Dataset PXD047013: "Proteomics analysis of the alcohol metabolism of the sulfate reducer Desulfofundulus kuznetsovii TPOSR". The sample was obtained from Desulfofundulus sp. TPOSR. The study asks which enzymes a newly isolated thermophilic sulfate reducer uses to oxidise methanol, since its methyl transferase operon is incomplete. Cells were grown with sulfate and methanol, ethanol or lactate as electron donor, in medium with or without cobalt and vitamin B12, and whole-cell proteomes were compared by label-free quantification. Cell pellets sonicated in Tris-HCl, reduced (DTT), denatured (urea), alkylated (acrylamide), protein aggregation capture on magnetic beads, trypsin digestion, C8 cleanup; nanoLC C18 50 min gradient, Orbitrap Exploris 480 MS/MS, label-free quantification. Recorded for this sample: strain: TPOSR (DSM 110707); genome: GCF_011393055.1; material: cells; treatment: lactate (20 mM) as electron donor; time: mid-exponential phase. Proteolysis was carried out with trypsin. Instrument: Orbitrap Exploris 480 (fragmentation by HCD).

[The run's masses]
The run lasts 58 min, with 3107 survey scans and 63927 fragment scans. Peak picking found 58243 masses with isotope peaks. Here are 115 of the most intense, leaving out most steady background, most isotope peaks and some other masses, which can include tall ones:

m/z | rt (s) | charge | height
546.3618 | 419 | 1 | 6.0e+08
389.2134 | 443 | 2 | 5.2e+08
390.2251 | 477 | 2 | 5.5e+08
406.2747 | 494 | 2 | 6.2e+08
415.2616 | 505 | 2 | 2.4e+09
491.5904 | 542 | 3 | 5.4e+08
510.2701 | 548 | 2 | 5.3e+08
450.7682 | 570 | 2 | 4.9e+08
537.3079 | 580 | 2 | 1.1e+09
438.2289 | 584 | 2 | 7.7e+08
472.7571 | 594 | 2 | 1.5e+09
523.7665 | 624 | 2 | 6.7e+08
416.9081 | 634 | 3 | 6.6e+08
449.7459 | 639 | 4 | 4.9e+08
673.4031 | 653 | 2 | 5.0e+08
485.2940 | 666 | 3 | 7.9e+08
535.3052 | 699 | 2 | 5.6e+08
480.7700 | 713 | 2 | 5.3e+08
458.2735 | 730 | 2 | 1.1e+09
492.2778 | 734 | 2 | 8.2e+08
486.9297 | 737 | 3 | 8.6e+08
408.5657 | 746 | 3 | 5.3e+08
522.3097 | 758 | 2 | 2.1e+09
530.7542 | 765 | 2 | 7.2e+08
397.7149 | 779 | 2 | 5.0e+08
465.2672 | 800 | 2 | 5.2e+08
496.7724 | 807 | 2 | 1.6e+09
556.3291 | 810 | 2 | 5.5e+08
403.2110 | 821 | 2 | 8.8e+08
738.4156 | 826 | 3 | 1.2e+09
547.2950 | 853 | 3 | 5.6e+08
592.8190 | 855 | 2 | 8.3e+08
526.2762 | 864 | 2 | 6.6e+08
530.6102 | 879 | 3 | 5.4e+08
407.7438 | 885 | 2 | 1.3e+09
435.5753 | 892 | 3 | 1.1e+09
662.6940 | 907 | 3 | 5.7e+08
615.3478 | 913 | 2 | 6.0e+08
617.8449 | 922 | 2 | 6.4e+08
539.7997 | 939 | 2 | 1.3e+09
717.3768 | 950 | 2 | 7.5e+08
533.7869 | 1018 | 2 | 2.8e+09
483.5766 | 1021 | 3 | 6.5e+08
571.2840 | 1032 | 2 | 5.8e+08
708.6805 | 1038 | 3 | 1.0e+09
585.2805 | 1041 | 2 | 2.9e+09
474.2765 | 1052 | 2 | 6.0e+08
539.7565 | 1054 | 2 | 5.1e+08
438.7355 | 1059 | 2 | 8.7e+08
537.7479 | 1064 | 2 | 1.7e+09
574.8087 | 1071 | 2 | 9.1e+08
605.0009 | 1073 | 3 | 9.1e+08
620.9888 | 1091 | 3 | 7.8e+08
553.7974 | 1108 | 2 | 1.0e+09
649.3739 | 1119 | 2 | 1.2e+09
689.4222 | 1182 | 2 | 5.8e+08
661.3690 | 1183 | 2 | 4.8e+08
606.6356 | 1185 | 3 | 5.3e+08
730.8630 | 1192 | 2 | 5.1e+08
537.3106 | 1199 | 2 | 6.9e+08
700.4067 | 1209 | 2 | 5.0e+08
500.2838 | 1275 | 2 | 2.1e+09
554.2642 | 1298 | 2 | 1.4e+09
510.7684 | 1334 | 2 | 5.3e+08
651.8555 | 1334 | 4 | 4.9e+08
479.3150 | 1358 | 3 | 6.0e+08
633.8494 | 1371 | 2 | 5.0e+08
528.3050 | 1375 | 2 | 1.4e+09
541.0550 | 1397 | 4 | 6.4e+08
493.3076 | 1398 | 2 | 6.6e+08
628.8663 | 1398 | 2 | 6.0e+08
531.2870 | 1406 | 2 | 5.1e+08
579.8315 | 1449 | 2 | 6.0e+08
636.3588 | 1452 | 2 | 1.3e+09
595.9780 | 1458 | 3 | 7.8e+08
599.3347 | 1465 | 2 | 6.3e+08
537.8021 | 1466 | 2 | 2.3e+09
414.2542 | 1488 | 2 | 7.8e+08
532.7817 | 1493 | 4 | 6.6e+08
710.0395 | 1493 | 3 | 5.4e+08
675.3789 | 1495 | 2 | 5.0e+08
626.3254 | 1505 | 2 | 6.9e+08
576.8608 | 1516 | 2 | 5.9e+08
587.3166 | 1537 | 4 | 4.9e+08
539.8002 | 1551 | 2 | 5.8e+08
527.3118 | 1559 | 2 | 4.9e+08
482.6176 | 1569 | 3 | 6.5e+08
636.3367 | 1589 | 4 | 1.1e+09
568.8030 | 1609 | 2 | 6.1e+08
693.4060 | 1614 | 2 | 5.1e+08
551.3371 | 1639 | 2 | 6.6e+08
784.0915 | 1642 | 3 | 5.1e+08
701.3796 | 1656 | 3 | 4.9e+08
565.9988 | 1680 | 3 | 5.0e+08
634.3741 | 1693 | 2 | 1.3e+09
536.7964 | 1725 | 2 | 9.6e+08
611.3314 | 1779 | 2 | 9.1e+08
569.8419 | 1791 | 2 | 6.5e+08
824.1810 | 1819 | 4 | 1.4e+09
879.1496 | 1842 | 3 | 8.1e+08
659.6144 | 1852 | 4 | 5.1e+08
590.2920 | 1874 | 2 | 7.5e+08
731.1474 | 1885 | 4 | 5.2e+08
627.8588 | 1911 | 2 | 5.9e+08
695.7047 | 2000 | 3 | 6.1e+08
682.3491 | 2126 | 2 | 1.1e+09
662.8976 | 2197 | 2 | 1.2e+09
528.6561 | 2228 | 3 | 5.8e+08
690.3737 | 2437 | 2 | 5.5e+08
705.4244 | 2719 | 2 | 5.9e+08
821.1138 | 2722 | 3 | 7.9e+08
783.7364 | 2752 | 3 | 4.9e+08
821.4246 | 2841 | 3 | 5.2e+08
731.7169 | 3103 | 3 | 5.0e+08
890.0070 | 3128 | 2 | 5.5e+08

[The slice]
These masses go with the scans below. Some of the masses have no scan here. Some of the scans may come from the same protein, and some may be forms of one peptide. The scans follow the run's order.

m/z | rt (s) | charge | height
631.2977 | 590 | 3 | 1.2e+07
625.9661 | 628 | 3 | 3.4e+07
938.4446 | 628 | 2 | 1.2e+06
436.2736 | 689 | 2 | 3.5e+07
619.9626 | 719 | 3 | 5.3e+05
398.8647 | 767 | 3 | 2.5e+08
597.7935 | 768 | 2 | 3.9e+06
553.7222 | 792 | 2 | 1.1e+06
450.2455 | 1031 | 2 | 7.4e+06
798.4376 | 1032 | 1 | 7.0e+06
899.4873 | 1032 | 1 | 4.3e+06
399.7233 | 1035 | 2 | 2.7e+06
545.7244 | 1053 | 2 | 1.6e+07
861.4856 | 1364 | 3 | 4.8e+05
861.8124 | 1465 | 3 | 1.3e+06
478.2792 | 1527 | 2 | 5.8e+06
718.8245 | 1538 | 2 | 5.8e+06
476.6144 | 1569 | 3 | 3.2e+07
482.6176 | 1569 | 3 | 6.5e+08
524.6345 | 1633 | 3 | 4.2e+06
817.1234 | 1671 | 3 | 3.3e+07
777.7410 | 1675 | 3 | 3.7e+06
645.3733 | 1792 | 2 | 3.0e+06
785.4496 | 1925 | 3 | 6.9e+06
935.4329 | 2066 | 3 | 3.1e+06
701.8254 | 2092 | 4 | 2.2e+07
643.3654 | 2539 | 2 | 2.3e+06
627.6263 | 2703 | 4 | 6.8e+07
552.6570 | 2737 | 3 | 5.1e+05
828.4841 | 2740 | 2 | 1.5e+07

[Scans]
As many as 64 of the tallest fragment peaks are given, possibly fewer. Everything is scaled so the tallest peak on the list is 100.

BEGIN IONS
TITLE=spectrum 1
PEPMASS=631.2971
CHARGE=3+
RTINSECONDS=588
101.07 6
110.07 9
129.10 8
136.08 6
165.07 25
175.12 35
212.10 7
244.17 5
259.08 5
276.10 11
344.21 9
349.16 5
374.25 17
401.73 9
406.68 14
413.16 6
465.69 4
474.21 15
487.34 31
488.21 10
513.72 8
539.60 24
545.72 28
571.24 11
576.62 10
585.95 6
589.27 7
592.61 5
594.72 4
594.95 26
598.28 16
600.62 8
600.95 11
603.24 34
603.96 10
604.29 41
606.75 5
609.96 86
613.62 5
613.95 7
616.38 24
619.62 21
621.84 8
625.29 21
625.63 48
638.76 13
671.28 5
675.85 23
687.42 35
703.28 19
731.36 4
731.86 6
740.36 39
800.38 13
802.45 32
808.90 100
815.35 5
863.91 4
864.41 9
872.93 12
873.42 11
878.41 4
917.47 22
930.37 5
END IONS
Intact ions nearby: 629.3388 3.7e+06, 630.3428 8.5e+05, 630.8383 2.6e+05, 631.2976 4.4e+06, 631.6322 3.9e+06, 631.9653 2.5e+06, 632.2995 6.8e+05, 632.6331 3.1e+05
Top candidate: M[Oxidation]QHERNYDDAELAKR
Reliability: 99%
Ions assigned: imm. Q = 101.07, imm. H = 110.07, imm. Y = 136.08, y1 = 175.12, b2-CH4SO = 212.10, y4^2+ = 244.17, b2-NH3 = 259.08, b2 = 276.10, y6^2+ = 344.21, b3-CH4SO = 349.16, y3 = 374.25, y7^2+ = 401.73, b6^2+ = 406.68, b3 = 413.16, y4 = 487.34, b7^2+ = 488.21, y13^3+ = 539.60, b8^2+ = 545.72, b9-NH3^2+ = 594.72, b9^2+ = 603.24, precursor-CH4SO^3+ = 609.96, y5 = 616.38, precursor-H2O^3+ = 625.29, precursor-NH3^3+ = 625.63, b10^2+ = 638.76, y11^2+ = 675.85, y6 = 687.42, b11^2+ = 703.28, y12-H2O^2+ = 731.36, y12-NH3^2+ = 731.86, y12^2+ = 740.36, y13-NH3^2+ = 800.38, y7 = 802.45, y13^2+ = 808.90, y14-H2O^2+ = 863.91, y14-NH3^2+ = 864.41, y14^2+ = 872.93, y8 = 917.47

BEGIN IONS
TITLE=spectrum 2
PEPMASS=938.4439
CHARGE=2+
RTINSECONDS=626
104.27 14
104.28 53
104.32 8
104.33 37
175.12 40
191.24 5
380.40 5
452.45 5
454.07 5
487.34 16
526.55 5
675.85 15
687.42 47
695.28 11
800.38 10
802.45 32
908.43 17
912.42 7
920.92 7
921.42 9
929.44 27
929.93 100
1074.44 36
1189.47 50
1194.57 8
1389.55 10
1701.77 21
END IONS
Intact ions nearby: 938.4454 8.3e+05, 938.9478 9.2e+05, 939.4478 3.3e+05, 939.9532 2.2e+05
Against scan 1, the neutral mass is about 16.00 Da lighter. The peaks in common include that scan's y1, y4, y6, y7 and y11^2+. Moved by the same mass, divided by the ion's charge: that scan's b11^2+ to 695.28.
Top candidate: MQHERNYDDAELAKR
Reliability: 90%
Ions assigned: y1 = 175.12, y4 = 487.34, y11^2+ = 675.85, y6 = 687.42, b11^2+ = 695.28, y13-NH3^2+ = 800.38, y7 = 802.45, precursor-H2O^2+ = 929.44, precursor-NH3^2+ = 929.93, b8 = 1074.44, b9 = 1189.47, y10 = 1194.57, b11 = 1389.55, b14 = 1701.77

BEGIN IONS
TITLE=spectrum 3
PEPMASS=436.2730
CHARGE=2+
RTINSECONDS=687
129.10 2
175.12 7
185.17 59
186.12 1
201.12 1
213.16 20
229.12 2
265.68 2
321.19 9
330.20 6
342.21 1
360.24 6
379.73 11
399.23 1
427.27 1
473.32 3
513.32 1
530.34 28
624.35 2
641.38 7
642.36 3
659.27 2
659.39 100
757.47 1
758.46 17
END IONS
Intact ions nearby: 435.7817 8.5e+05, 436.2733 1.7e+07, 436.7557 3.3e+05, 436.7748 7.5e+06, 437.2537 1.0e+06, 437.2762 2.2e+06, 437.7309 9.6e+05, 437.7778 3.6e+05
Top candidate: LVEGLGKR
Reliability: 99%
Ions assigned: y1 = 175.12, a2 = 185.17, internal GK = 186.12, internal VE-CO = 201.12, b2 = 213.16, internal VE = 229.12, y5^2+ = 265.68, y6-H2O^2+ = 321.19, y6^2+ = 330.20, b3 = 342.21, y3 = 360.24, y7^2+ = 379.73, b4 = 399.23, precursor-H2O^2+ = 427.27, y4 = 473.32, y5-NH3 = 513.32, y5 = 530.34, y6-H2O = 641.38, y6-NH3 = 642.36, y6 = 659.39, y7 = 758.46

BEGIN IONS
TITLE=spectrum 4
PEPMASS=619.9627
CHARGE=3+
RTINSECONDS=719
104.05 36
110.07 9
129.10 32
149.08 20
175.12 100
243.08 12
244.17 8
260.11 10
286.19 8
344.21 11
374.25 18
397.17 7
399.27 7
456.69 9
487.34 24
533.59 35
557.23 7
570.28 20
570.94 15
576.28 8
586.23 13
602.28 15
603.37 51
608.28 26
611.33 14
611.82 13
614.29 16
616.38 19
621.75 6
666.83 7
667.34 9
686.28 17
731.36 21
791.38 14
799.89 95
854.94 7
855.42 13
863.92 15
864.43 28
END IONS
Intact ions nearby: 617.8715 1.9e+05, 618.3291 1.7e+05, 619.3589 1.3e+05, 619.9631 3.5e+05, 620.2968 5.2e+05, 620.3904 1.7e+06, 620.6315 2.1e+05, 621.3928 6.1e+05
Top candidate: MQHERNYD[Dehydrated]DAELAKR
Reliability: 40%
Not ruled out: MQHERNYDD[Dehydrated]AELAKR (40%); MQHE[Dehydrated]RNYDDAELAKR (10%)
Localization is not certain.
Ions assigned (top candidate): imm. M = 104.05, imm. H = 110.07, y1 = 175.12, b2-NH3 = 243.08, y4^2+ = 244.17, b2 = 260.11, y2-NH3 = 286.19, y6^2+ = 344.21, y3 = 374.25, b3 = 397.17, y4 = 487.34, y13^3+ = 533.59, y14^3+ = 576.28, b9^2+ = 586.23, precursor-NH3^3+ = 614.29, y5 = 616.38, b10^2+ = 621.75, y11^2+ = 666.83, b11^2+ = 686.28, y12^2+ = 731.36, y13-NH3^2+ = 791.38, y13^2+ = 799.89, y14-NH3^2+ = 855.42, y14^2+ = 863.92, y14^2+ M+1 = 864.43

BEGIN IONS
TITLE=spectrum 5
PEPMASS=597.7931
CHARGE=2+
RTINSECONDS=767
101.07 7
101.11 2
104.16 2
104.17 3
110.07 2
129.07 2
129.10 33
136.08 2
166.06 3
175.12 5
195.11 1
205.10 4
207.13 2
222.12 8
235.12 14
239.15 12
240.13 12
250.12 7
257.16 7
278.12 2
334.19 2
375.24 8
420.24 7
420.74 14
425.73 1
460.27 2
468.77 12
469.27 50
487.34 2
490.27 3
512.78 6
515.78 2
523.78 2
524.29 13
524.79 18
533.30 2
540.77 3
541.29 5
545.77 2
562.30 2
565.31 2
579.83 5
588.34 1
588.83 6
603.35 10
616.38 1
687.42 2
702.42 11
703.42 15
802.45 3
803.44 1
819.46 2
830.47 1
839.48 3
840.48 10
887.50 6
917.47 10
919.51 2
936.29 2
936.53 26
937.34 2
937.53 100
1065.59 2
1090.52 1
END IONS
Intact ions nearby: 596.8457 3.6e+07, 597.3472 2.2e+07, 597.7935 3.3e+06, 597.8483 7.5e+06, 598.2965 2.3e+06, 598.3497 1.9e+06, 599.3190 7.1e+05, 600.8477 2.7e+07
Relative to scan 2, the neutral mass is about 681.30 Da lighter. The peaks in common include scan 2's y1, y4, y6 and y7.
Top candidate: NYDDAELAKR
Reliability: 90%
Ions assigned: imm. K = 101.11, imm. Y = 136.08, y1 = 175.12, a2 = 250.12, b2 = 278.12, y4 = 487.34, y9^2+ = 540.77, y5 = 616.38, y6 = 687.42, y7 = 802.45, y8 = 917.47
Probably mixed in: KQPHVIDISR (2+), giving b2 = 257.16, y3 = 375.24, y4 = 490.27, y5 = 603.35, y6 = 702.42, y7 = 839.48, y8 = 936.53

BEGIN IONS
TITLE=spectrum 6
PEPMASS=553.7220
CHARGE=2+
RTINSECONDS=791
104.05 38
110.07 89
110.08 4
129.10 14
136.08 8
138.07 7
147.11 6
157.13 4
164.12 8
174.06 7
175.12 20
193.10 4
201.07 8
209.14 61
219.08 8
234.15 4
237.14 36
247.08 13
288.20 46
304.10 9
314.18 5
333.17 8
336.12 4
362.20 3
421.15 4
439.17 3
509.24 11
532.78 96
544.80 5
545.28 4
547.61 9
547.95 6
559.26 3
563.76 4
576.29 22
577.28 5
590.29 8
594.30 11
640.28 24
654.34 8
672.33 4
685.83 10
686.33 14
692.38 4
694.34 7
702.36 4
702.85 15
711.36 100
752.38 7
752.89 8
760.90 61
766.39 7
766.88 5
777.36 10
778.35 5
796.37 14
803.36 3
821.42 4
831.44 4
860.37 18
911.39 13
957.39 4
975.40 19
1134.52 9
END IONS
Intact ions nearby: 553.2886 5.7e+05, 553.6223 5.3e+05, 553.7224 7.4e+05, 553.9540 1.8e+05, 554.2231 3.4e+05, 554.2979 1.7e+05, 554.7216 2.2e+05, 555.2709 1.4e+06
Top candidate: MDGYMM[Oxidation]QSK
Reliability: 95%
Ions assigned: imm. M = 104.05, y1-H2O = 129.10, imm. Y = 136.08, y1 = 147.11, a2 = 219.08, y2 = 234.15, b2 = 247.08, b3 = 304.10, y3 = 362.20, y4 = 509.24, y5 = 640.28, y7-CH4SO = 796.37, y7 = 860.37, y8-CH4SO = 911.39, y8-H2O = 957.39, y8 = 975.40

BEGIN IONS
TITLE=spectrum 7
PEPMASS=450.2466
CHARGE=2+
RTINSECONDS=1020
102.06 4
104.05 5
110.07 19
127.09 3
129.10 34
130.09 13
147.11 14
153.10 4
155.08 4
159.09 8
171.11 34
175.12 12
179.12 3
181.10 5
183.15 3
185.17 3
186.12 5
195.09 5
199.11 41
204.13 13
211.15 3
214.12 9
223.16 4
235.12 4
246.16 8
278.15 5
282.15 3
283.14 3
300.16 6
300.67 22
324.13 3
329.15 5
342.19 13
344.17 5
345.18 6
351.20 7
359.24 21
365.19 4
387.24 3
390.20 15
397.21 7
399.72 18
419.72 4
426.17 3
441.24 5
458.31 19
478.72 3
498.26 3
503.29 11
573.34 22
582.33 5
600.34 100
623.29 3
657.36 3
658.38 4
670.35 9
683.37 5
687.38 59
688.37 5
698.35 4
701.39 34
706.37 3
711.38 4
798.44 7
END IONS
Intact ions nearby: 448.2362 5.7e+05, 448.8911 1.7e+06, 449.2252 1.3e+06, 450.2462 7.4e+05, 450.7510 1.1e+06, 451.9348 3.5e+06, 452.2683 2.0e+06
Top candidate: TPTPLGEGK
Reliability: 99%
Ions assigned: imm. E = 102.06, y1-H2O = 129.10, y1-NH3 = 130.09, y1 = 147.11, a2 = 171.11, b2-H2O = 181.10, internal PL-CO = 183.15, y2-H2O = 186.12, b2 = 199.11, y2 = 204.13, internal PL = 211.15, b3-H2O = 282.15, b3 = 300.16, y6^2+ = 300.67, y7-H2O^2+ = 342.19, y7^2+ = 351.20, y4 = 390.20, b4 = 397.21, y8^2+ = 399.72, precursor-H2O^2+ = 441.24, y5 = 503.29, y6-H2O = 582.33, y6 = 600.34, y7-H2O = 683.37, y7 = 701.39, y8 = 798.44

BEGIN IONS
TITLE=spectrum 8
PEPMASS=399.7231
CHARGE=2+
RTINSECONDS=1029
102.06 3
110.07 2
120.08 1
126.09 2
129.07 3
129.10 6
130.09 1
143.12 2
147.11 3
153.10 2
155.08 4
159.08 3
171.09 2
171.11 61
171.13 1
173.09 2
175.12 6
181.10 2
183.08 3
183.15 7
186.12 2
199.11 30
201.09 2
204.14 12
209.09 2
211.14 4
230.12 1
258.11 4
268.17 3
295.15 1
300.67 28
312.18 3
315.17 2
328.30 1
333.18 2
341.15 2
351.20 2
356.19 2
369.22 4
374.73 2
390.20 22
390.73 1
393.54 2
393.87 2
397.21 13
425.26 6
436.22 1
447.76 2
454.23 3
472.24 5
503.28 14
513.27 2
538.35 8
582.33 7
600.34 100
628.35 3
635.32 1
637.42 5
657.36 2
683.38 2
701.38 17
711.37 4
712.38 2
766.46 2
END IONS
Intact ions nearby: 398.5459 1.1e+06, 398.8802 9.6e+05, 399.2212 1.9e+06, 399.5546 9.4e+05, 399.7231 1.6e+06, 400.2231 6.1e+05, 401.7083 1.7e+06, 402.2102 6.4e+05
Against scan 7, this peptide measures about 101.05 Da lighter. Recurring here: that scan's y1, y2, y4, y5, y6, y6^2+, y7 and y7^2+. Moved by the same mass: that scan's b3 to 199.11 (b2 here).
Top candidate: PTPLGEGK
Reliability: 99%
Ions assigned: imm. E = 102.06, y1-H2O = 129.10, y1-NH3 = 130.09, y1 = 147.11, a2 = 171.11, b2-H2O = 181.10, internal PL-CO = 183.15, y2-H2O = 186.12, b2 = 199.11, y2 = 204.14, internal PL = 211.14, a3 = 268.17, y6^2+ = 300.67, y3-H2O = 315.17, y3 = 333.18, y7^2+ = 351.20, internal TPLG = 369.22, y4 = 390.20, internal PLGE = 397.21, internal PLGEG = 454.23, y5 = 503.28, y6-H2O = 582.33, y6 = 600.34, y7-H2O = 683.38, y7 = 701.38

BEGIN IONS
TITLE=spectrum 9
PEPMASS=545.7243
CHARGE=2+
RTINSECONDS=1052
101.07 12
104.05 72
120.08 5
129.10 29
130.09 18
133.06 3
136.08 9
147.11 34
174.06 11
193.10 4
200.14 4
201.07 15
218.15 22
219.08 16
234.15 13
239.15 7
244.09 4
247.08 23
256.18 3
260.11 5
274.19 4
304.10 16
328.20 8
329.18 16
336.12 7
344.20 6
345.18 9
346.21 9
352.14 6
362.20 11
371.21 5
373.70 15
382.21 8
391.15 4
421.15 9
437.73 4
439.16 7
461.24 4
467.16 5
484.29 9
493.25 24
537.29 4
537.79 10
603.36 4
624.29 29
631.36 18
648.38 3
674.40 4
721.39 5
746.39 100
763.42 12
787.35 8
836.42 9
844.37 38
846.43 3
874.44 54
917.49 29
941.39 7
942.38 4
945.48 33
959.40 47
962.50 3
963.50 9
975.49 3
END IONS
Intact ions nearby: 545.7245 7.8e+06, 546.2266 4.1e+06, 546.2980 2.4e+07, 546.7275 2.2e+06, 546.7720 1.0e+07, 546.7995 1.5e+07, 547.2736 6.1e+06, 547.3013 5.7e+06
Relative to scan 6, the neutral mass is about 16.00 Da lighter. Recurring here: scan 6's b2, b3, y1, y2 and y3. Moved by the same mass: that scan's y4 to 493.25, y5 to 624.29, y7 to 844.37, y8 to 959.40.
Top candidate: MDGYMMQSK
Reliability: 99%
Ions assigned: imm. Q = 101.07, imm. M = 104.05, y1-H2O = 129.10, y1-NH3 = 130.09, imm. Y = 136.08, y1 = 147.11, a2 = 219.08, y2 = 234.15, b2 = 247.08, internal MQ = 260.11, b3 = 304.10, internal DGY = 336.12, y3-H2O = 344.20, y3-NH3 = 345.18, internal GYM = 352.14, y3 = 362.20, a4 = 439.16, b4 = 467.16, y4 = 493.25, y5 = 624.29, y6 = 787.35, y7 = 844.37, y8-H2O = 941.39, y8-NH3 = 942.38, y8 = 959.40
Probably mixed in: VRDLFDQAK (2+), giving y2 = 218.15, b2 = 256.18, y3 = 346.21, b3 = 371.21, y4 = 461.24, b4 = 484.29, b5 = 631.36, y6 = 721.39, b6 = 746.39, y7 = 836.42, b7 = 874.44, b8 = 945.48

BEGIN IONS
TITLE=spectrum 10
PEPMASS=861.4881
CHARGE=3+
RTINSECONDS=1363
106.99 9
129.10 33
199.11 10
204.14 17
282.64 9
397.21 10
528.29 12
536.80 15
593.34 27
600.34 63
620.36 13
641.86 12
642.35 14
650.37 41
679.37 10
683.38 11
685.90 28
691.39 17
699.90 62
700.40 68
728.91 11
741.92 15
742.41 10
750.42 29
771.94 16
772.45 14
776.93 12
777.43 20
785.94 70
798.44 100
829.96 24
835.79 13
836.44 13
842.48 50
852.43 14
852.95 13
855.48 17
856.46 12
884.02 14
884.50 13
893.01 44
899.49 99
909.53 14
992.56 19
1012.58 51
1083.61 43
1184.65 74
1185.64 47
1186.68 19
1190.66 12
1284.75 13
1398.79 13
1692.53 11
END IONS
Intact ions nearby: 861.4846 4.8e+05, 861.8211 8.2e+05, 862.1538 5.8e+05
Relative to scan 7, the neutral mass is about 1682.96 Da heavier. Shared peaks include scan 7's y2, y6 and y8.
Top candidate: LKDRPNGKYINVTAITPTPLGEGK
Reliability: 90%
Ions assigned: y1-H2O = 129.10, internal TP = 199.11, y2 = 204.14, internal TPTP = 397.21, b9-NH3^2+ = 528.29, b9^2+ = 536.80, b10^2+ = 593.34, y6 = 600.34, b11-NH3^2+ = 641.86, b11-NH3^2+ M+1 = 642.35, b11^2+ = 650.37, y7-H2O = 683.38, b12-NH3^2+ = 691.39, b12^2+ = 699.90, b12^2+ M+1 = 700.40, b13-NH3^2+ = 741.92, b13^2+ = 750.42, b14-H2O^2+ = 776.93, b14-NH3^2+ = 777.43, b14^2+ = 785.94, y8 = 798.44, b15^2+ = 842.48, precursor-H2O^3+ = 855.48, b16-H2O^2+ = 884.02, b16-NH3^2+ = 884.50, b16^2+ = 893.01, y9 = 899.49, b8 = 909.53, y10 = 1012.58, y11 = 1083.61, y12 = 1184.65, b12 = 1398.79

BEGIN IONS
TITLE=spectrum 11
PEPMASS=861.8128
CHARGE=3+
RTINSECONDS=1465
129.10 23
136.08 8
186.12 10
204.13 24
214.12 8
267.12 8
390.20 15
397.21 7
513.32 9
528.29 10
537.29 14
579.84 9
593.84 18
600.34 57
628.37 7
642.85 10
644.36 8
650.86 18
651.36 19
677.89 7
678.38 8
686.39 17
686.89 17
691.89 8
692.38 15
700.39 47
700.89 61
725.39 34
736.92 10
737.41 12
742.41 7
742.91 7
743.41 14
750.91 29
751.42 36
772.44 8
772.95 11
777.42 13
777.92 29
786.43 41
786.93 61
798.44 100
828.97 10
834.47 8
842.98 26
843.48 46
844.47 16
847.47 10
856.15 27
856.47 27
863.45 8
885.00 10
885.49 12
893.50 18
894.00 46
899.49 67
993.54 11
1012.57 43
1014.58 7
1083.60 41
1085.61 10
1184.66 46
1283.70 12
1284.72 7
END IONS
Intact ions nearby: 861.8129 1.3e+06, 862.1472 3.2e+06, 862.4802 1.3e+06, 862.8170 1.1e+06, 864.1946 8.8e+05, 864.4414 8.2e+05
Compared with scan 10, the neutral mass is about 0.97 Da heavier. The peaks in common include that scan's y2, y6, y8, y9, y10, y11 and y12. Shifted by that mass, divided by the ion's charge: that scan's b9^2+ to 537.29, b10^2+ to 593.84, b11^2+ to 650.86, b12^2+ to 700.39, b13^2+ to 750.91.
Top candidate: LKDRPN[Deamidated]GKYINVTAITPTPLGEGK
Reliability: 95%
Ions assigned: y1-H2O = 129.10, imm. Y = 136.08, y2-H2O = 186.12, y2 = 204.13, internal NV = 214.12, y4 = 390.20, internal TPTP = 397.21, b4 = 513.32, b9-H2O^2+ = 528.29, b9^2+ = 537.29, b10^2+ = 593.84, y6 = 600.34, b11^2+ = 650.86, b11^2+ M+1 = 651.36, b12^2+ = 700.39, b12^2+ M+1 = 700.89, b6 = 725.39, b13^2+ = 750.91, b13^2+ M+1 = 751.42, b14-H2O^2+ = 777.42, b14-NH3^2+ = 777.92, b14^2+ = 786.43, b14^2+ M+1 = 786.93, y8 = 798.44, b15-NH3^2+ = 834.47, b15^2+ = 842.98, b15^2+ M+1 = 843.48, b16^2+ = 893.50, y9 = 899.49, y10 = 1012.57, y11 = 1083.60, y12 = 1184.66

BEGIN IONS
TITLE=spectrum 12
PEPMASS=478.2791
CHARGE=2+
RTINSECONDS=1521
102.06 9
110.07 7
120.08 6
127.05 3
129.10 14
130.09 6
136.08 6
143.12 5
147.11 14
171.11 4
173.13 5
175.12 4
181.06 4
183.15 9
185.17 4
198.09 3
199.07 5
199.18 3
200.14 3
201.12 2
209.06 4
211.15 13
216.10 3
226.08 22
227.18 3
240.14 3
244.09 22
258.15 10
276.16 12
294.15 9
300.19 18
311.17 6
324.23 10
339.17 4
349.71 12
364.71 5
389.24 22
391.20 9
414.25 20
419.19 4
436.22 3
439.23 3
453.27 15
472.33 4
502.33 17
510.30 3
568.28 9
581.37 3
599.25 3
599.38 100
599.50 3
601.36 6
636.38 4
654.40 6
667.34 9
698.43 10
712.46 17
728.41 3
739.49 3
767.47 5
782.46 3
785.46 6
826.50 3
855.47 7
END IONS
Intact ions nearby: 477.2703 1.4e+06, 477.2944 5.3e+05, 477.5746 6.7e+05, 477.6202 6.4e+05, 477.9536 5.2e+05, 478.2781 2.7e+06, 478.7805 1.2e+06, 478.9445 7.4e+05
Top candidate: ENLPLLEK
Reliability: 99%
Ions assigned: a1 = 102.06, y1-H2O = 129.10, y1-NH3 = 130.09, y1 = 147.11, internal LP-CO = 183.15, internal LL-CO = 199.18, internal LP = 211.15, a2 = 216.10, b2-H2O = 226.08, internal LL = 227.18, b2 = 244.09, y2-H2O = 258.15, y2 = 276.16, y5^2+ = 300.19, internal LPL = 324.23, b3-H2O = 339.17, y3 = 389.24, b4-H2O = 436.22, internal PLLE = 453.27, y4 = 502.33, y5-H2O = 581.37, y5 = 599.38, y6 = 712.46, y7 = 826.50

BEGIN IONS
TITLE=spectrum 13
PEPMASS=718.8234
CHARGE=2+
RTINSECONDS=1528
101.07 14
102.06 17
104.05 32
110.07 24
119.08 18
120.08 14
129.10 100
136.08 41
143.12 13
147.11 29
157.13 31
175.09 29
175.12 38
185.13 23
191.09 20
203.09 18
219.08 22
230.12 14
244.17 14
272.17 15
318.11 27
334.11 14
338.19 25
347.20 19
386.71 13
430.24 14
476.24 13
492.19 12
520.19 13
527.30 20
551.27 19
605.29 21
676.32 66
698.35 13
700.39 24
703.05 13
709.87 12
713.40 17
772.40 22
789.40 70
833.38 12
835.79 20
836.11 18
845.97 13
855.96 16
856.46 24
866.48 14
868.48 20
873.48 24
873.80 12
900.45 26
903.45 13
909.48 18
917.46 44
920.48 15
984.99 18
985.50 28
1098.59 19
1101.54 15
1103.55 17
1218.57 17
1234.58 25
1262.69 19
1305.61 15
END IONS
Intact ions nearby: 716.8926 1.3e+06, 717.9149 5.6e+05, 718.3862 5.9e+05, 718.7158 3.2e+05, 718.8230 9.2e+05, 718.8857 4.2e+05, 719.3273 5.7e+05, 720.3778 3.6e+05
Top candidate: M[Oxidation]ADWQIAEEAEK
Reliability: 99%
Ions assigned: imm. Q = 101.07, imm. E = 102.06, imm. M = 104.05, y1-H2O = 129.10, y1 = 147.11, a2 = 191.09, b2 = 219.08, b3 = 334.11, y3 = 347.20, y4 = 476.24, a4 = 492.19, b4 = 520.19, y5 = 605.29, y6 = 676.32, y7 = 789.40, y8-NH3 = 900.45, y8 = 917.46, y9 = 1103.55, y10 = 1218.57

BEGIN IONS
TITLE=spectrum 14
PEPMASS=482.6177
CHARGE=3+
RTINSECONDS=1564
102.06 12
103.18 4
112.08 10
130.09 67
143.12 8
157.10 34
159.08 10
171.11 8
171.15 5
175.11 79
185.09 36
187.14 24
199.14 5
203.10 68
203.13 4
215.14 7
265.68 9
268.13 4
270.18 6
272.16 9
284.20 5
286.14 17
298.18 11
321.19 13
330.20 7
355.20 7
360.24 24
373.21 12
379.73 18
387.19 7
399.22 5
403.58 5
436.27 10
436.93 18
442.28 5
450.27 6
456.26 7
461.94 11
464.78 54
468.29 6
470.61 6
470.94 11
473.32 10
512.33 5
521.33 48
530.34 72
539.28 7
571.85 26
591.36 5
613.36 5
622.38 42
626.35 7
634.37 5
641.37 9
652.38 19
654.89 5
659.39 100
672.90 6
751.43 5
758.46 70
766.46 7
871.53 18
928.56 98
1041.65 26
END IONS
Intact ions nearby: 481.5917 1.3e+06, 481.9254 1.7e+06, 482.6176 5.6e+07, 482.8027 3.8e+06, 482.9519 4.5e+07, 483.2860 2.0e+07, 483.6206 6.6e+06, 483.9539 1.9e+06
Against scan 3, this peptide measures about 574.30 Da heavier. Shared peaks include scan 3's y3, y4, y5, y5^2+, y6, y6^2+, y7 and y7^2+.
Top candidate: TTTTIGLVEGLGKR
Reliability: 99%
Ions assigned: imm. E = 102.06, internal IG-CO = 143.12, internal IG = 171.11, a2 = 175.11, b2-H2O = 185.09, internal TI-CO = 187.14, b2 = 203.10, internal TI = 215.14, y5^2+ = 265.68, internal GLV = 270.18, internal TIG = 272.16, internal IGL = 284.20, b3-H2O = 286.14, y6-H2O^2+ = 321.19, y6^2+ = 330.20, y3 = 360.24, internal TTIG = 373.21, y7^2+ = 379.73, b4-H2O = 387.19, internal GLVE = 399.22, y8^2+ = 436.27, y9^2+ = 464.78, y4 = 473.32, y10-H2O^2+ = 512.33, y10^2+ = 521.33, y5 = 530.34, y11^2+ = 571.85, y12-H2O^2+ = 613.36, y12^2+ = 622.38, y6-H2O = 641.37, y6 = 659.39, y13^2+ = 672.90, y7 = 758.46, y8 = 871.53, y9 = 928.56, y10 = 1041.65

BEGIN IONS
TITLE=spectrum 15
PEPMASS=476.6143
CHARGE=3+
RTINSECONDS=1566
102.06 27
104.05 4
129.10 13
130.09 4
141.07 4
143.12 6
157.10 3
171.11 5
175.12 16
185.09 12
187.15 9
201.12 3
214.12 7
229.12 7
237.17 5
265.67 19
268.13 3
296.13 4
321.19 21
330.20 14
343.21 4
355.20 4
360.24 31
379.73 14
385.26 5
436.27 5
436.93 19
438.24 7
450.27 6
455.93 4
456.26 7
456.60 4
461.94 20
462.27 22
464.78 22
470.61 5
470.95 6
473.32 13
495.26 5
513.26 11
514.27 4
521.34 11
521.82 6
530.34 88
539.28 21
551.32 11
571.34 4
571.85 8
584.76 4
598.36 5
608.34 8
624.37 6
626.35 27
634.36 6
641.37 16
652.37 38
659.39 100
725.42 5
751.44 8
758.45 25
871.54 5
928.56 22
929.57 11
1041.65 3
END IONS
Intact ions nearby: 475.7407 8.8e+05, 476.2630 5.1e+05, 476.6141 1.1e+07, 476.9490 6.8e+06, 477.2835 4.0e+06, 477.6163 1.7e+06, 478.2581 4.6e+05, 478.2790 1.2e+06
Compared with scan 14, the neutral mass is about 18.01 Da lighter. Recurring here: that scan's y7, y7^2+, y8, y8^2+, y9, y9^2+, y10 and y11^2+. Shifted by that mass: that scan's b2 to 185.09.
Top candidate: TT[Dehydrated]TTIGLVEGLGKR
Reliability: 50%
Not ruled out: T[Dehydrated]TTTIGLVEGLGKR (20%); TTT[Dehydrated]TIGLVEGLGKR (15%)
Localization is not certain.
Ions assigned (top candidate): imm. E = 102.06, internal IG-CO = 143.12, a2 = 157.10, internal IG = 171.11, y1 = 175.12, b2 = 185.09, internal VE-CO = 201.12, internal VE = 229.12, y4^2+ = 237.17, y5^2+ = 265.67, b3-H2O = 268.13, y6-H2O^2+ = 321.19, y6^2+ = 330.20, y3-NH3 = 343.21, y3 = 360.24, y7^2+ = 379.73, y8^2+ = 436.27, y9^2+ = 464.78, precursor-H2O^3+ = 470.61, precursor-H2O^3+ M+1 = 470.95, y4 = 473.32, y5 = 530.34, b6-H2O = 539.28, y11^2+ = 571.85, y6-H2O = 641.37, b7-H2O = 652.37, y6 = 659.39, b8-H2O = 751.44, y7 = 758.45, y8 = 871.54, y9 = 928.56, y10 = 1041.65

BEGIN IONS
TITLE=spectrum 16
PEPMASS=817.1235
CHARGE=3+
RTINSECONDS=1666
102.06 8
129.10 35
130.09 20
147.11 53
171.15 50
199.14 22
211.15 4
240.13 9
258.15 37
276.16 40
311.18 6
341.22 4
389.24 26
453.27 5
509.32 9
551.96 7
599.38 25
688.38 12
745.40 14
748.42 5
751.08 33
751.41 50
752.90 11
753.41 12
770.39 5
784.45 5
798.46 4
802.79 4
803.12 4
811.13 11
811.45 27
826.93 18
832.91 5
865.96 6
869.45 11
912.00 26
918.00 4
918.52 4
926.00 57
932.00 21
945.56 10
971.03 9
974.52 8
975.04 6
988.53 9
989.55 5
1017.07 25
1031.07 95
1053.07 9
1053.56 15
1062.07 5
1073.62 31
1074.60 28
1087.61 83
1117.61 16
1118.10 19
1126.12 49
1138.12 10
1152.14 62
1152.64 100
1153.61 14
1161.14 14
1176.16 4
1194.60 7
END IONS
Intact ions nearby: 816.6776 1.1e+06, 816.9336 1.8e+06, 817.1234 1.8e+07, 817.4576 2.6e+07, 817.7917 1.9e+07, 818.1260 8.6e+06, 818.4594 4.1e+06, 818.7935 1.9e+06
Relative to scan 12, this peptide measures about 1493.81 Da heavier. Recurring here: that scan's y1, y2, y3 and y5.
Top candidate: VVPGRPIPEEYTRENLPLLEK
Reliability: 99%
Ions assigned: imm. E = 102.06, y1-H2O = 129.10, y1-NH3 = 130.09, y1 = 147.11, a2 = 171.15, b2 = 199.14, internal PI = 211.15, y2-H2O = 258.15, y2 = 276.16, internal PGR = 311.18, y3 = 389.24, internal PLLE = 453.27, b5 = 509.32, y5 = 599.38, y11^2+ = 688.38, y19^3+ = 751.08, y19^3+ M+1 = 751.41, y12^2+ = 752.90, y12^2+ M+1 = 753.41, precursor-H2O^3+ = 811.13, precursor-NH3^3+ = 811.45, y14^2+ = 865.96, b15^2+ = 869.45, b16^2+ = 926.00, b9 = 945.56, y16^2+ = 971.03, b17^2+ = 974.52, b18^2+ = 1031.07, b10 = 1074.60, b19^2+ = 1087.61, y19-NH3^2+ = 1117.61, y19^2+ = 1126.12, b20^2+ = 1152.14, b20^2+ M+1 = 1152.64

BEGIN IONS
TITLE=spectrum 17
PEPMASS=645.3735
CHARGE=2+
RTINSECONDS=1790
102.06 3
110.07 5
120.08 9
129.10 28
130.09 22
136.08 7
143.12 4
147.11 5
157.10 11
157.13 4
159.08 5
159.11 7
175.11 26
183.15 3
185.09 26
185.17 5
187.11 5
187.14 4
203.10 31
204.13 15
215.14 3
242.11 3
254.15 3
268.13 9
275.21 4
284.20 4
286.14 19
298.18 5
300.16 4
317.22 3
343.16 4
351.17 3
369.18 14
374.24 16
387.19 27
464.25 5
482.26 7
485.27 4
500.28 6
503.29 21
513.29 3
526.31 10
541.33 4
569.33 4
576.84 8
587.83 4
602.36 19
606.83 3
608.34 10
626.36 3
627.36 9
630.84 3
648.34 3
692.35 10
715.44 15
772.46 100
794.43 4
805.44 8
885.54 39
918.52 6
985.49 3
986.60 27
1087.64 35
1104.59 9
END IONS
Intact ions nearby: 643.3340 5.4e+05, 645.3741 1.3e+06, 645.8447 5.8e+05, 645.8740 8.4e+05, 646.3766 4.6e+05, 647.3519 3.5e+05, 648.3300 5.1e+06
Against scan 14, the neutral mass is about 156.10 Da lighter. Shared peaks include scan 14's b2. Shifted by that mass: that scan's y3 to 204.13 (y2 here), y4 to 317.22 (y3 here), y5 to 374.24 (y4 here), y6 to 503.29 (y5 here), y7 to 602.36 (y6 here).
Top candidate: TTTTIGLVEGLGK
Reliability: 99%
Ions assigned: imm. E = 102.06, y1-H2O = 129.10, y1-NH3 = 130.09, y1 = 147.11, a2 = 175.11, b2-H2O = 185.09, y2-NH3 = 187.11, internal TI-CO = 187.14, b2 = 203.10, y2 = 204.13, internal TI = 215.14, internal IGL = 284.20, b3-H2O = 286.14, internal EGL = 300.16, y3 = 317.22, y4 = 374.24, b4-H2O = 387.19, y5-H2O = 485.27, b5-H2O = 500.28, y5 = 503.29, y6 = 602.36, y7 = 715.44, y8 = 772.46, y9 = 885.54, y10 = 986.60, y11 = 1087.64

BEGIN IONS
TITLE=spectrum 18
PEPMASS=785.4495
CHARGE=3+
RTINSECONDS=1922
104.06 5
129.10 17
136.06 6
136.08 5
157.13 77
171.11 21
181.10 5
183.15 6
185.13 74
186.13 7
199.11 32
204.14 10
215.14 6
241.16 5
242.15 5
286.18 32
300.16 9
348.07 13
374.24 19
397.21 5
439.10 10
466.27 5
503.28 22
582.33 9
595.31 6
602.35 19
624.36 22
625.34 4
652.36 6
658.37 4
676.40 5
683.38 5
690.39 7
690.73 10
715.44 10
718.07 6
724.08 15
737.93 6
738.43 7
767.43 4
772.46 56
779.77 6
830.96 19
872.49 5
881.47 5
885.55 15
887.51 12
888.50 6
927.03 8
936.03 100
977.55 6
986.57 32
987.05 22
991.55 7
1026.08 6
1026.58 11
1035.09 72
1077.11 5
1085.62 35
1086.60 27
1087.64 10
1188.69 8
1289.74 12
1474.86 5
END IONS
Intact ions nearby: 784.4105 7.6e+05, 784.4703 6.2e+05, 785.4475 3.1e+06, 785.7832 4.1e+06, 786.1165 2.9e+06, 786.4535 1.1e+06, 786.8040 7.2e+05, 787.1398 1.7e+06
Relative to scan 17, the neutral mass is about 1064.59 Da heavier. The peaks in common include scan 17's y2, y4, y5, y6, y7, y8, y9 and y11.
Top candidate: AITPTPLGEGKTTTTIGLVEGLGK
Reliability: 99%
Ions assigned: y1-H2O = 129.10, a2 = 157.13, internal LG = 171.11, internal TP-H2O = 181.10, b2 = 185.13, y2-H2O = 186.13, internal TP = 199.11, y2 = 204.14, internal IT = 215.14, b3 = 286.18, internal TPT = 300.16, y4 = 374.24, internal TPTP = 397.21, b5-H2O = 466.27, y5 = 503.28, internal PLGEGK = 582.33, internal PTPLGE = 595.31, y6 = 602.35, b7-H2O = 676.40, y21^3+ = 690.39, y21^3+ M+1 = 690.73, y7 = 715.44, y22^3+ = 724.08, y15^2+ = 737.93, y15^2+ M+1 = 738.43, y8 = 772.46, precursor-NH3^3+ = 779.77, y17^2+ = 830.96, y9 = 885.55, y18^2+ = 887.51, y19-H2O^2+ = 927.03, y19^2+ = 936.03, y20-H2O^2+ = 977.55, y21-H2O^2+ = 1026.08, y21-H2O^2+ M+1 = 1026.58, y21^2+ = 1035.09, y22-NH3^2+ = 1077.11, y22^2+ = 1085.62, y11 = 1087.64, y12 = 1188.69, y13 = 1289.74, y15 = 1474.86

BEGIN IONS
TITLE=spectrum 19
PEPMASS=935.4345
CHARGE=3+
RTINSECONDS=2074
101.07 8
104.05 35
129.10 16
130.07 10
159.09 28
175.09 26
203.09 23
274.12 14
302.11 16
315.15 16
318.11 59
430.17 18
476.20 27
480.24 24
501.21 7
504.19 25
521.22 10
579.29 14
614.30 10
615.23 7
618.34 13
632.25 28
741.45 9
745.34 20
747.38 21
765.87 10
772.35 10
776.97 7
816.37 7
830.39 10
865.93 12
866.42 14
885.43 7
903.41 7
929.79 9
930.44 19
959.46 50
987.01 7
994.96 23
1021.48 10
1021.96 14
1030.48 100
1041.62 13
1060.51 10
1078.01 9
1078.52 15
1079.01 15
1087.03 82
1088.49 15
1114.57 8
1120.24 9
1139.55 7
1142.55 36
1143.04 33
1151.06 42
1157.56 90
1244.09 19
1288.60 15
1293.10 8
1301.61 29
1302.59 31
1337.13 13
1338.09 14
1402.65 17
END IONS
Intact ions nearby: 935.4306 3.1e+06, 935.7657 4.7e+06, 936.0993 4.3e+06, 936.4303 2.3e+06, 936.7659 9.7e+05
Top candidate: MADWQIAEEAEKNMPTP[Oxidation]GE[Methyl]WRER
Reliability: 60%
Not ruled out: MADWQIAEEAEKNMPTPGE[Methyl]W[Oxidation]RER (30%)
Localization is not certain.
Ions assigned (top candidate): imm. Q = 101.07, imm. M = 104.05, imm. W = 159.09, a2 = 175.09, b2 = 203.09, internal DW-CO = 274.12, internal DW = 302.11, internal WQ = 315.15, b3 = 318.11, internal DWQ = 430.17, a4 = 476.20, y7^2+ = 480.24, internal ADWQ = 501.21, b4 = 504.19, y9^2+ = 579.29, b5-NH3 = 615.23, b5 = 632.25, b6 = 745.34, y12^2+ = 765.87, b7 = 816.37, y13^2+ = 830.39, y14^2+ = 865.93, y15^2+ = 930.44, y7 = 959.46, y16^2+ = 994.96, y17-H2O^2+ = 1021.48, y17-NH3^2+ = 1021.96, y17^2+ = 1030.48, y8 = 1060.51, y18-H2O^2+ = 1078.01, y18-NH3^2+ = 1078.52, y18^2+ = 1087.03, y9-H2O = 1139.55, y19-NH3^2+ = 1142.55, y19^2+ = 1151.06, y9 = 1157.56, y20^2+ = 1244.09, y10 = 1288.60, y21-NH3^2+ = 1293.10, y21^2+ = 1301.61, y22^2+ = 1337.13, b12 = 1402.65

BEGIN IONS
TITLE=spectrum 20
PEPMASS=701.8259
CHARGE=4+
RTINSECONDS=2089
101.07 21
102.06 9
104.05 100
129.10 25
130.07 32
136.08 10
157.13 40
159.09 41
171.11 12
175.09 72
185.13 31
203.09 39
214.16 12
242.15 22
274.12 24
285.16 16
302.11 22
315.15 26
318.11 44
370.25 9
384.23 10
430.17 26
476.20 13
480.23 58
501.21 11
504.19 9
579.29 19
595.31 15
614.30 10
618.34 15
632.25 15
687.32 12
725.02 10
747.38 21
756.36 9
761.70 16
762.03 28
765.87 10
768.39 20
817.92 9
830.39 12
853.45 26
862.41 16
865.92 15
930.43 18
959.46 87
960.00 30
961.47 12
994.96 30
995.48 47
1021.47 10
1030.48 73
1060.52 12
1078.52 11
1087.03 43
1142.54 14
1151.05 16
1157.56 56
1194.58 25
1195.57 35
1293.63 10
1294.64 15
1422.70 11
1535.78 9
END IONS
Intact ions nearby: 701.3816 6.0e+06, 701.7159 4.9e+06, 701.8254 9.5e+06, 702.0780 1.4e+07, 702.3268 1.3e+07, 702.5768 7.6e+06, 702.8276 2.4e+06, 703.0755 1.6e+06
Top candidate: MADWQIAEEAEKNMPTPGE[Methyl]W[Oxidation]RER
Reliability: 20%
Not ruled out: MADWQIAEEAEKNMPTP[Oxidation]GE[Methyl]WRER (20%)
Localization is not certain.
Ions assigned (top candidate): imm. Q = 101.07, imm. E = 102.06, imm. M = 104.05, internal IA-CO = 157.13, imm. W = 159.09, a2 = 175.09, internal IA = 185.13, b2 = 203.09, internal QI-CO = 214.16, internal QI = 242.15, internal DW-CO = 274.12, internal DW = 302.11, internal WQ = 315.15, b3 = 318.11, internal DWQ = 430.17, a4 = 476.20, y7^2+ = 480.23, internal ADWQ = 501.21, b4 = 504.19, y9^2+ = 579.29, b5 = 632.25, y17^3+ = 687.32, y18^3+ = 725.02, y12^2+ = 765.87, y13^2+ = 830.39, y6 = 862.41, y14^2+ = 865.92, y15^2+ = 930.43, y7 = 959.46, y16^2+ = 994.96, y17-H2O^2+ = 1021.47, y17^2+ = 1030.48, y8 = 1060.52, y18-NH3^2+ = 1078.52, y18^2+ = 1087.03, y19-NH3^2+ = 1142.54, y19^2+ = 1151.05, y9 = 1157.56

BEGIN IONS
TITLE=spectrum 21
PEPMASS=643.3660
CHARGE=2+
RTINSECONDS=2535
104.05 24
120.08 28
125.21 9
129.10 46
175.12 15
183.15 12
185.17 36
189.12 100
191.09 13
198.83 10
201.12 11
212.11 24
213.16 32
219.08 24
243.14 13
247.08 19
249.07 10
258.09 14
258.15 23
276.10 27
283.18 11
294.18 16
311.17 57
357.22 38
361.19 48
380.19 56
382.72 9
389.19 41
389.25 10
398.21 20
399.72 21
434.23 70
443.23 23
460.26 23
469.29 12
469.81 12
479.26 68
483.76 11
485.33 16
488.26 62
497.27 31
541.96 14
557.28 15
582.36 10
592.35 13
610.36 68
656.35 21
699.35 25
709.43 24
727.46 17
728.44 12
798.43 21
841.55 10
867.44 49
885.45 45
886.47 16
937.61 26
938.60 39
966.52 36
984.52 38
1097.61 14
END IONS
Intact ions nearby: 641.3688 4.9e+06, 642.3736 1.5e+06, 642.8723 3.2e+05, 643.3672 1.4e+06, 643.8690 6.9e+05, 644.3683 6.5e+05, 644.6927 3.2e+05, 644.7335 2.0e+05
Top candidate: MSGLVPNVSVIVA
Reliability: 99%
Ions assigned: imm. M = 104.05, y2 = 189.12, a2 = 191.09, b2 = 219.08, b3-H2O = 258.09, internal SGL = 258.15, b3 = 276.10, internal VPN = 311.17, internal SGLV = 357.22, a4 = 361.19, b4 = 389.19, internal PNVS = 398.21, a5 = 460.26, b5 = 488.26, internal PNVSV = 497.27, internal PNVSVI = 610.36, b7 = 699.35, b8 = 798.43, b9-H2O = 867.44, b9 = 885.45, b10-H2O = 966.52, b10 = 984.52, b11 = 1097.61

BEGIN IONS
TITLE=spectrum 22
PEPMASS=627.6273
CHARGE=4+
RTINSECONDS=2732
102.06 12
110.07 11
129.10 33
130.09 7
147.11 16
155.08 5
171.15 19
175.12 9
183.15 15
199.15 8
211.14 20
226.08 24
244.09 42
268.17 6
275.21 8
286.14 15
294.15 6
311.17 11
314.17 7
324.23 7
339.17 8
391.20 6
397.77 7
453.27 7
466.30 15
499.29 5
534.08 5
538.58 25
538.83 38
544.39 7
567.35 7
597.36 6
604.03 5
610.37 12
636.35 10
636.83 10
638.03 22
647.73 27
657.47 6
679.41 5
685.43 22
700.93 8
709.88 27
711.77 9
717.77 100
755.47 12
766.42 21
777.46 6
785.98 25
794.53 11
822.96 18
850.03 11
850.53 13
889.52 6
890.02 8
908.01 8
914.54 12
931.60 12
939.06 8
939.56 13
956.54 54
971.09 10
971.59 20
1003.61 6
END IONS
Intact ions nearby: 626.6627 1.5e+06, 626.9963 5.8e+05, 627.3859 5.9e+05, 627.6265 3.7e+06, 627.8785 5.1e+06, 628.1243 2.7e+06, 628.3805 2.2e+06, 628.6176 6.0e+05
Top candidate: ENLPLLEKGIENLIHHIGIVKK
Reliability: 99%
Ions assigned: a1 = 102.06, imm. H = 110.07, y1-H2O = 129.10, y1-NH3 = 130.09, y1 = 147.11, internal LP-CO = 183.15, internal LP = 211.14, b2-H2O = 226.08, b2 = 244.09, y2 = 275.21, internal LPL = 324.23, b3-H2O = 339.17, y7^2+ = 397.77, internal PLLE = 453.27, y8^2+ = 466.30, y19^4+ = 538.58, y19^4+ M+1 = 538.83, y5 = 544.39, y17^3+ = 647.73, y6 = 657.47, y18^3+ = 685.43, y12^2+ = 700.93, y19^3+ = 717.77, y20^3+ = 755.47, y14-NH3^2+ = 777.46, y14^2+ = 785.98, y7 = 794.53, y15^2+ = 850.03, y15^2+ M+1 = 850.53, y16^2+ = 914.54, y8 = 931.60, y17^2+ = 971.09, y17^2+ M+1 = 971.59

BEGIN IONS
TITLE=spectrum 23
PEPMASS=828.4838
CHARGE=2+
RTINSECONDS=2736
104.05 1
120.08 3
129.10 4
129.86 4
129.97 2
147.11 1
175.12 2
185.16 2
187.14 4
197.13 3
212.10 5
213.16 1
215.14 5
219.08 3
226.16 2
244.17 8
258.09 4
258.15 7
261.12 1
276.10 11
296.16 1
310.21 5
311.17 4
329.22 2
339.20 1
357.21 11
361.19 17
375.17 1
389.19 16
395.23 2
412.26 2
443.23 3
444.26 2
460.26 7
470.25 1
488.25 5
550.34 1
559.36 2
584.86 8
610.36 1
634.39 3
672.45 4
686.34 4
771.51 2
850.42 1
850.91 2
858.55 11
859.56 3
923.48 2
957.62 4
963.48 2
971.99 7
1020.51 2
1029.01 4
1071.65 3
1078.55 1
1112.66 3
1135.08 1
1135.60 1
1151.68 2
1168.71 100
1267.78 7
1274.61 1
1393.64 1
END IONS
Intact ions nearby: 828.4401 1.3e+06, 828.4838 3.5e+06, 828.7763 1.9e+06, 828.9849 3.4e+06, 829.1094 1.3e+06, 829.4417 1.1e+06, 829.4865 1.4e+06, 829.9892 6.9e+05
Against scan 21, this peptide measures about 370.24 Da heavier. Recurring here: scan 21's b2, b3, b4 and b5. Moved by the same mass: that scan's y2 to 559.36 (y5 here).
Top candidate: MSGLVPNVSVIVATIR
Reliability: 99%
Ions assigned: imm. M = 104.05, y1 = 175.12, internal LV-CO = 185.16, internal TI-CO = 187.14, internal VP = 197.13, internal PN = 212.10, internal LV = 213.16, internal TI = 215.14, b2 = 219.08, b3-H2O = 258.09, internal SGL = 258.15, b3 = 276.10, internal LVP = 310.21, internal VPN = 311.17, internal SGLV = 357.21, a4 = 361.19, b4 = 389.19, a5 = 460.26, b5-H2O = 470.25, b5 = 488.25, y5 = 559.36, y11^2+ = 584.86, internal PNVSVI = 610.36, y12^2+ = 634.39, y6 = 672.45, y7 = 771.51, y8 = 858.55, y9 = 957.62, y10 = 1071.65, y11-NH3 = 1151.68, y11 = 1168.71, y12 = 1267.78

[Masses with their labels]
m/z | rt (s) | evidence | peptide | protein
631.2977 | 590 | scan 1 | M[Oxidation]QHERNYDDAELAKR | fhs
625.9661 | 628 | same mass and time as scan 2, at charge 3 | MQHERNYDDAELAKR | fhs
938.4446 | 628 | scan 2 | MQHERNYDDAELAKR | fhs
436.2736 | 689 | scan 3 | LVEGLGKR | fhs
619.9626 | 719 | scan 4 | MQHERNYD[Dehydrated]DAELAKR (site uncertain) | fhs
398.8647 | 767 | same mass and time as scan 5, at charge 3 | NYDDAELAKR | fhs
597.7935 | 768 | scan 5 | NYDDAELAKR | fhs
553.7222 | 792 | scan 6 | MDGYMM[Oxidation]QSK | fhs
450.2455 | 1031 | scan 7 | TPTPLGEGK | fhs
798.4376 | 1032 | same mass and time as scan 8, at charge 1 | PTPLGEGK | fhs
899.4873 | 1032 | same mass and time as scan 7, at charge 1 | TPTPLGEGK | fhs
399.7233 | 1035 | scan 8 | PTPLGEGK | fhs
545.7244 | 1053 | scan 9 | MDGYMMQSK | fhs
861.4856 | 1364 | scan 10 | LKDRPNGKYINVTAITPTPLGEGK | fhs
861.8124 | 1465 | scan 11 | LKDRPN[Deamidated]GKYINVTAITPTPLGEGK | fhs
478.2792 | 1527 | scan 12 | ENLPLLEK | fhs
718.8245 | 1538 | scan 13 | M[Oxidation]ADWQIAEEAEK | fhs
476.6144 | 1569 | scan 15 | TT[Dehydrated]TTIGLVEGLGKR (site uncertain) | fhs
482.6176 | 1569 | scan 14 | TTTTIGLVEGLGKR | fhs
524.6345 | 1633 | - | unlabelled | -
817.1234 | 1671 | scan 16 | VVPGRPIPEEYTRENLPLLEK | fhs
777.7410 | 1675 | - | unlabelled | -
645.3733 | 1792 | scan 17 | TTTTIGLVEGLGK | fhs
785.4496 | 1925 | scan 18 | AITPTPLGEGKTTTTIGLVEGLGK | fhs
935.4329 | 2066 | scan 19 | MADWQIAEEAEKNMPTP[Oxidation]GE[Methyl]WRER (site uncertain) | fhs
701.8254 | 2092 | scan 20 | MADWQIAEEAEKNMPTPGE[Methyl]W[Oxidation]RER (only a guess) | fhs, if the peptide is right
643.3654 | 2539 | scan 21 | MSGLVPNVSVIVA | fhs
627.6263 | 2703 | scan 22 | ENLPLLEKGIENLIHHIGIVKK | fhs
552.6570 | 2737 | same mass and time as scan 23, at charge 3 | MSGLVPNVSVIVATIR | fhs
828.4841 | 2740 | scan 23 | MSGLVPNVSVIVATIR | fhs

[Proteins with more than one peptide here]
- Scans 1, 2, 3, 4, 5, 6, 7, 8, 9, 10, 11, 12, 13, 14, 15, 16, 17, 18, 19, 21, 22 and 23: 17 peptides of Formate--tetrahydrofolate ligase (fhs, A0A1M6DXT7, Desulfofundulus thermosubterraneus). These scans cover residues 8-30, 56-93, 156-170, 206-214, 338-353 and 364-398 of its 586 residues. Scan 20 may belong here too.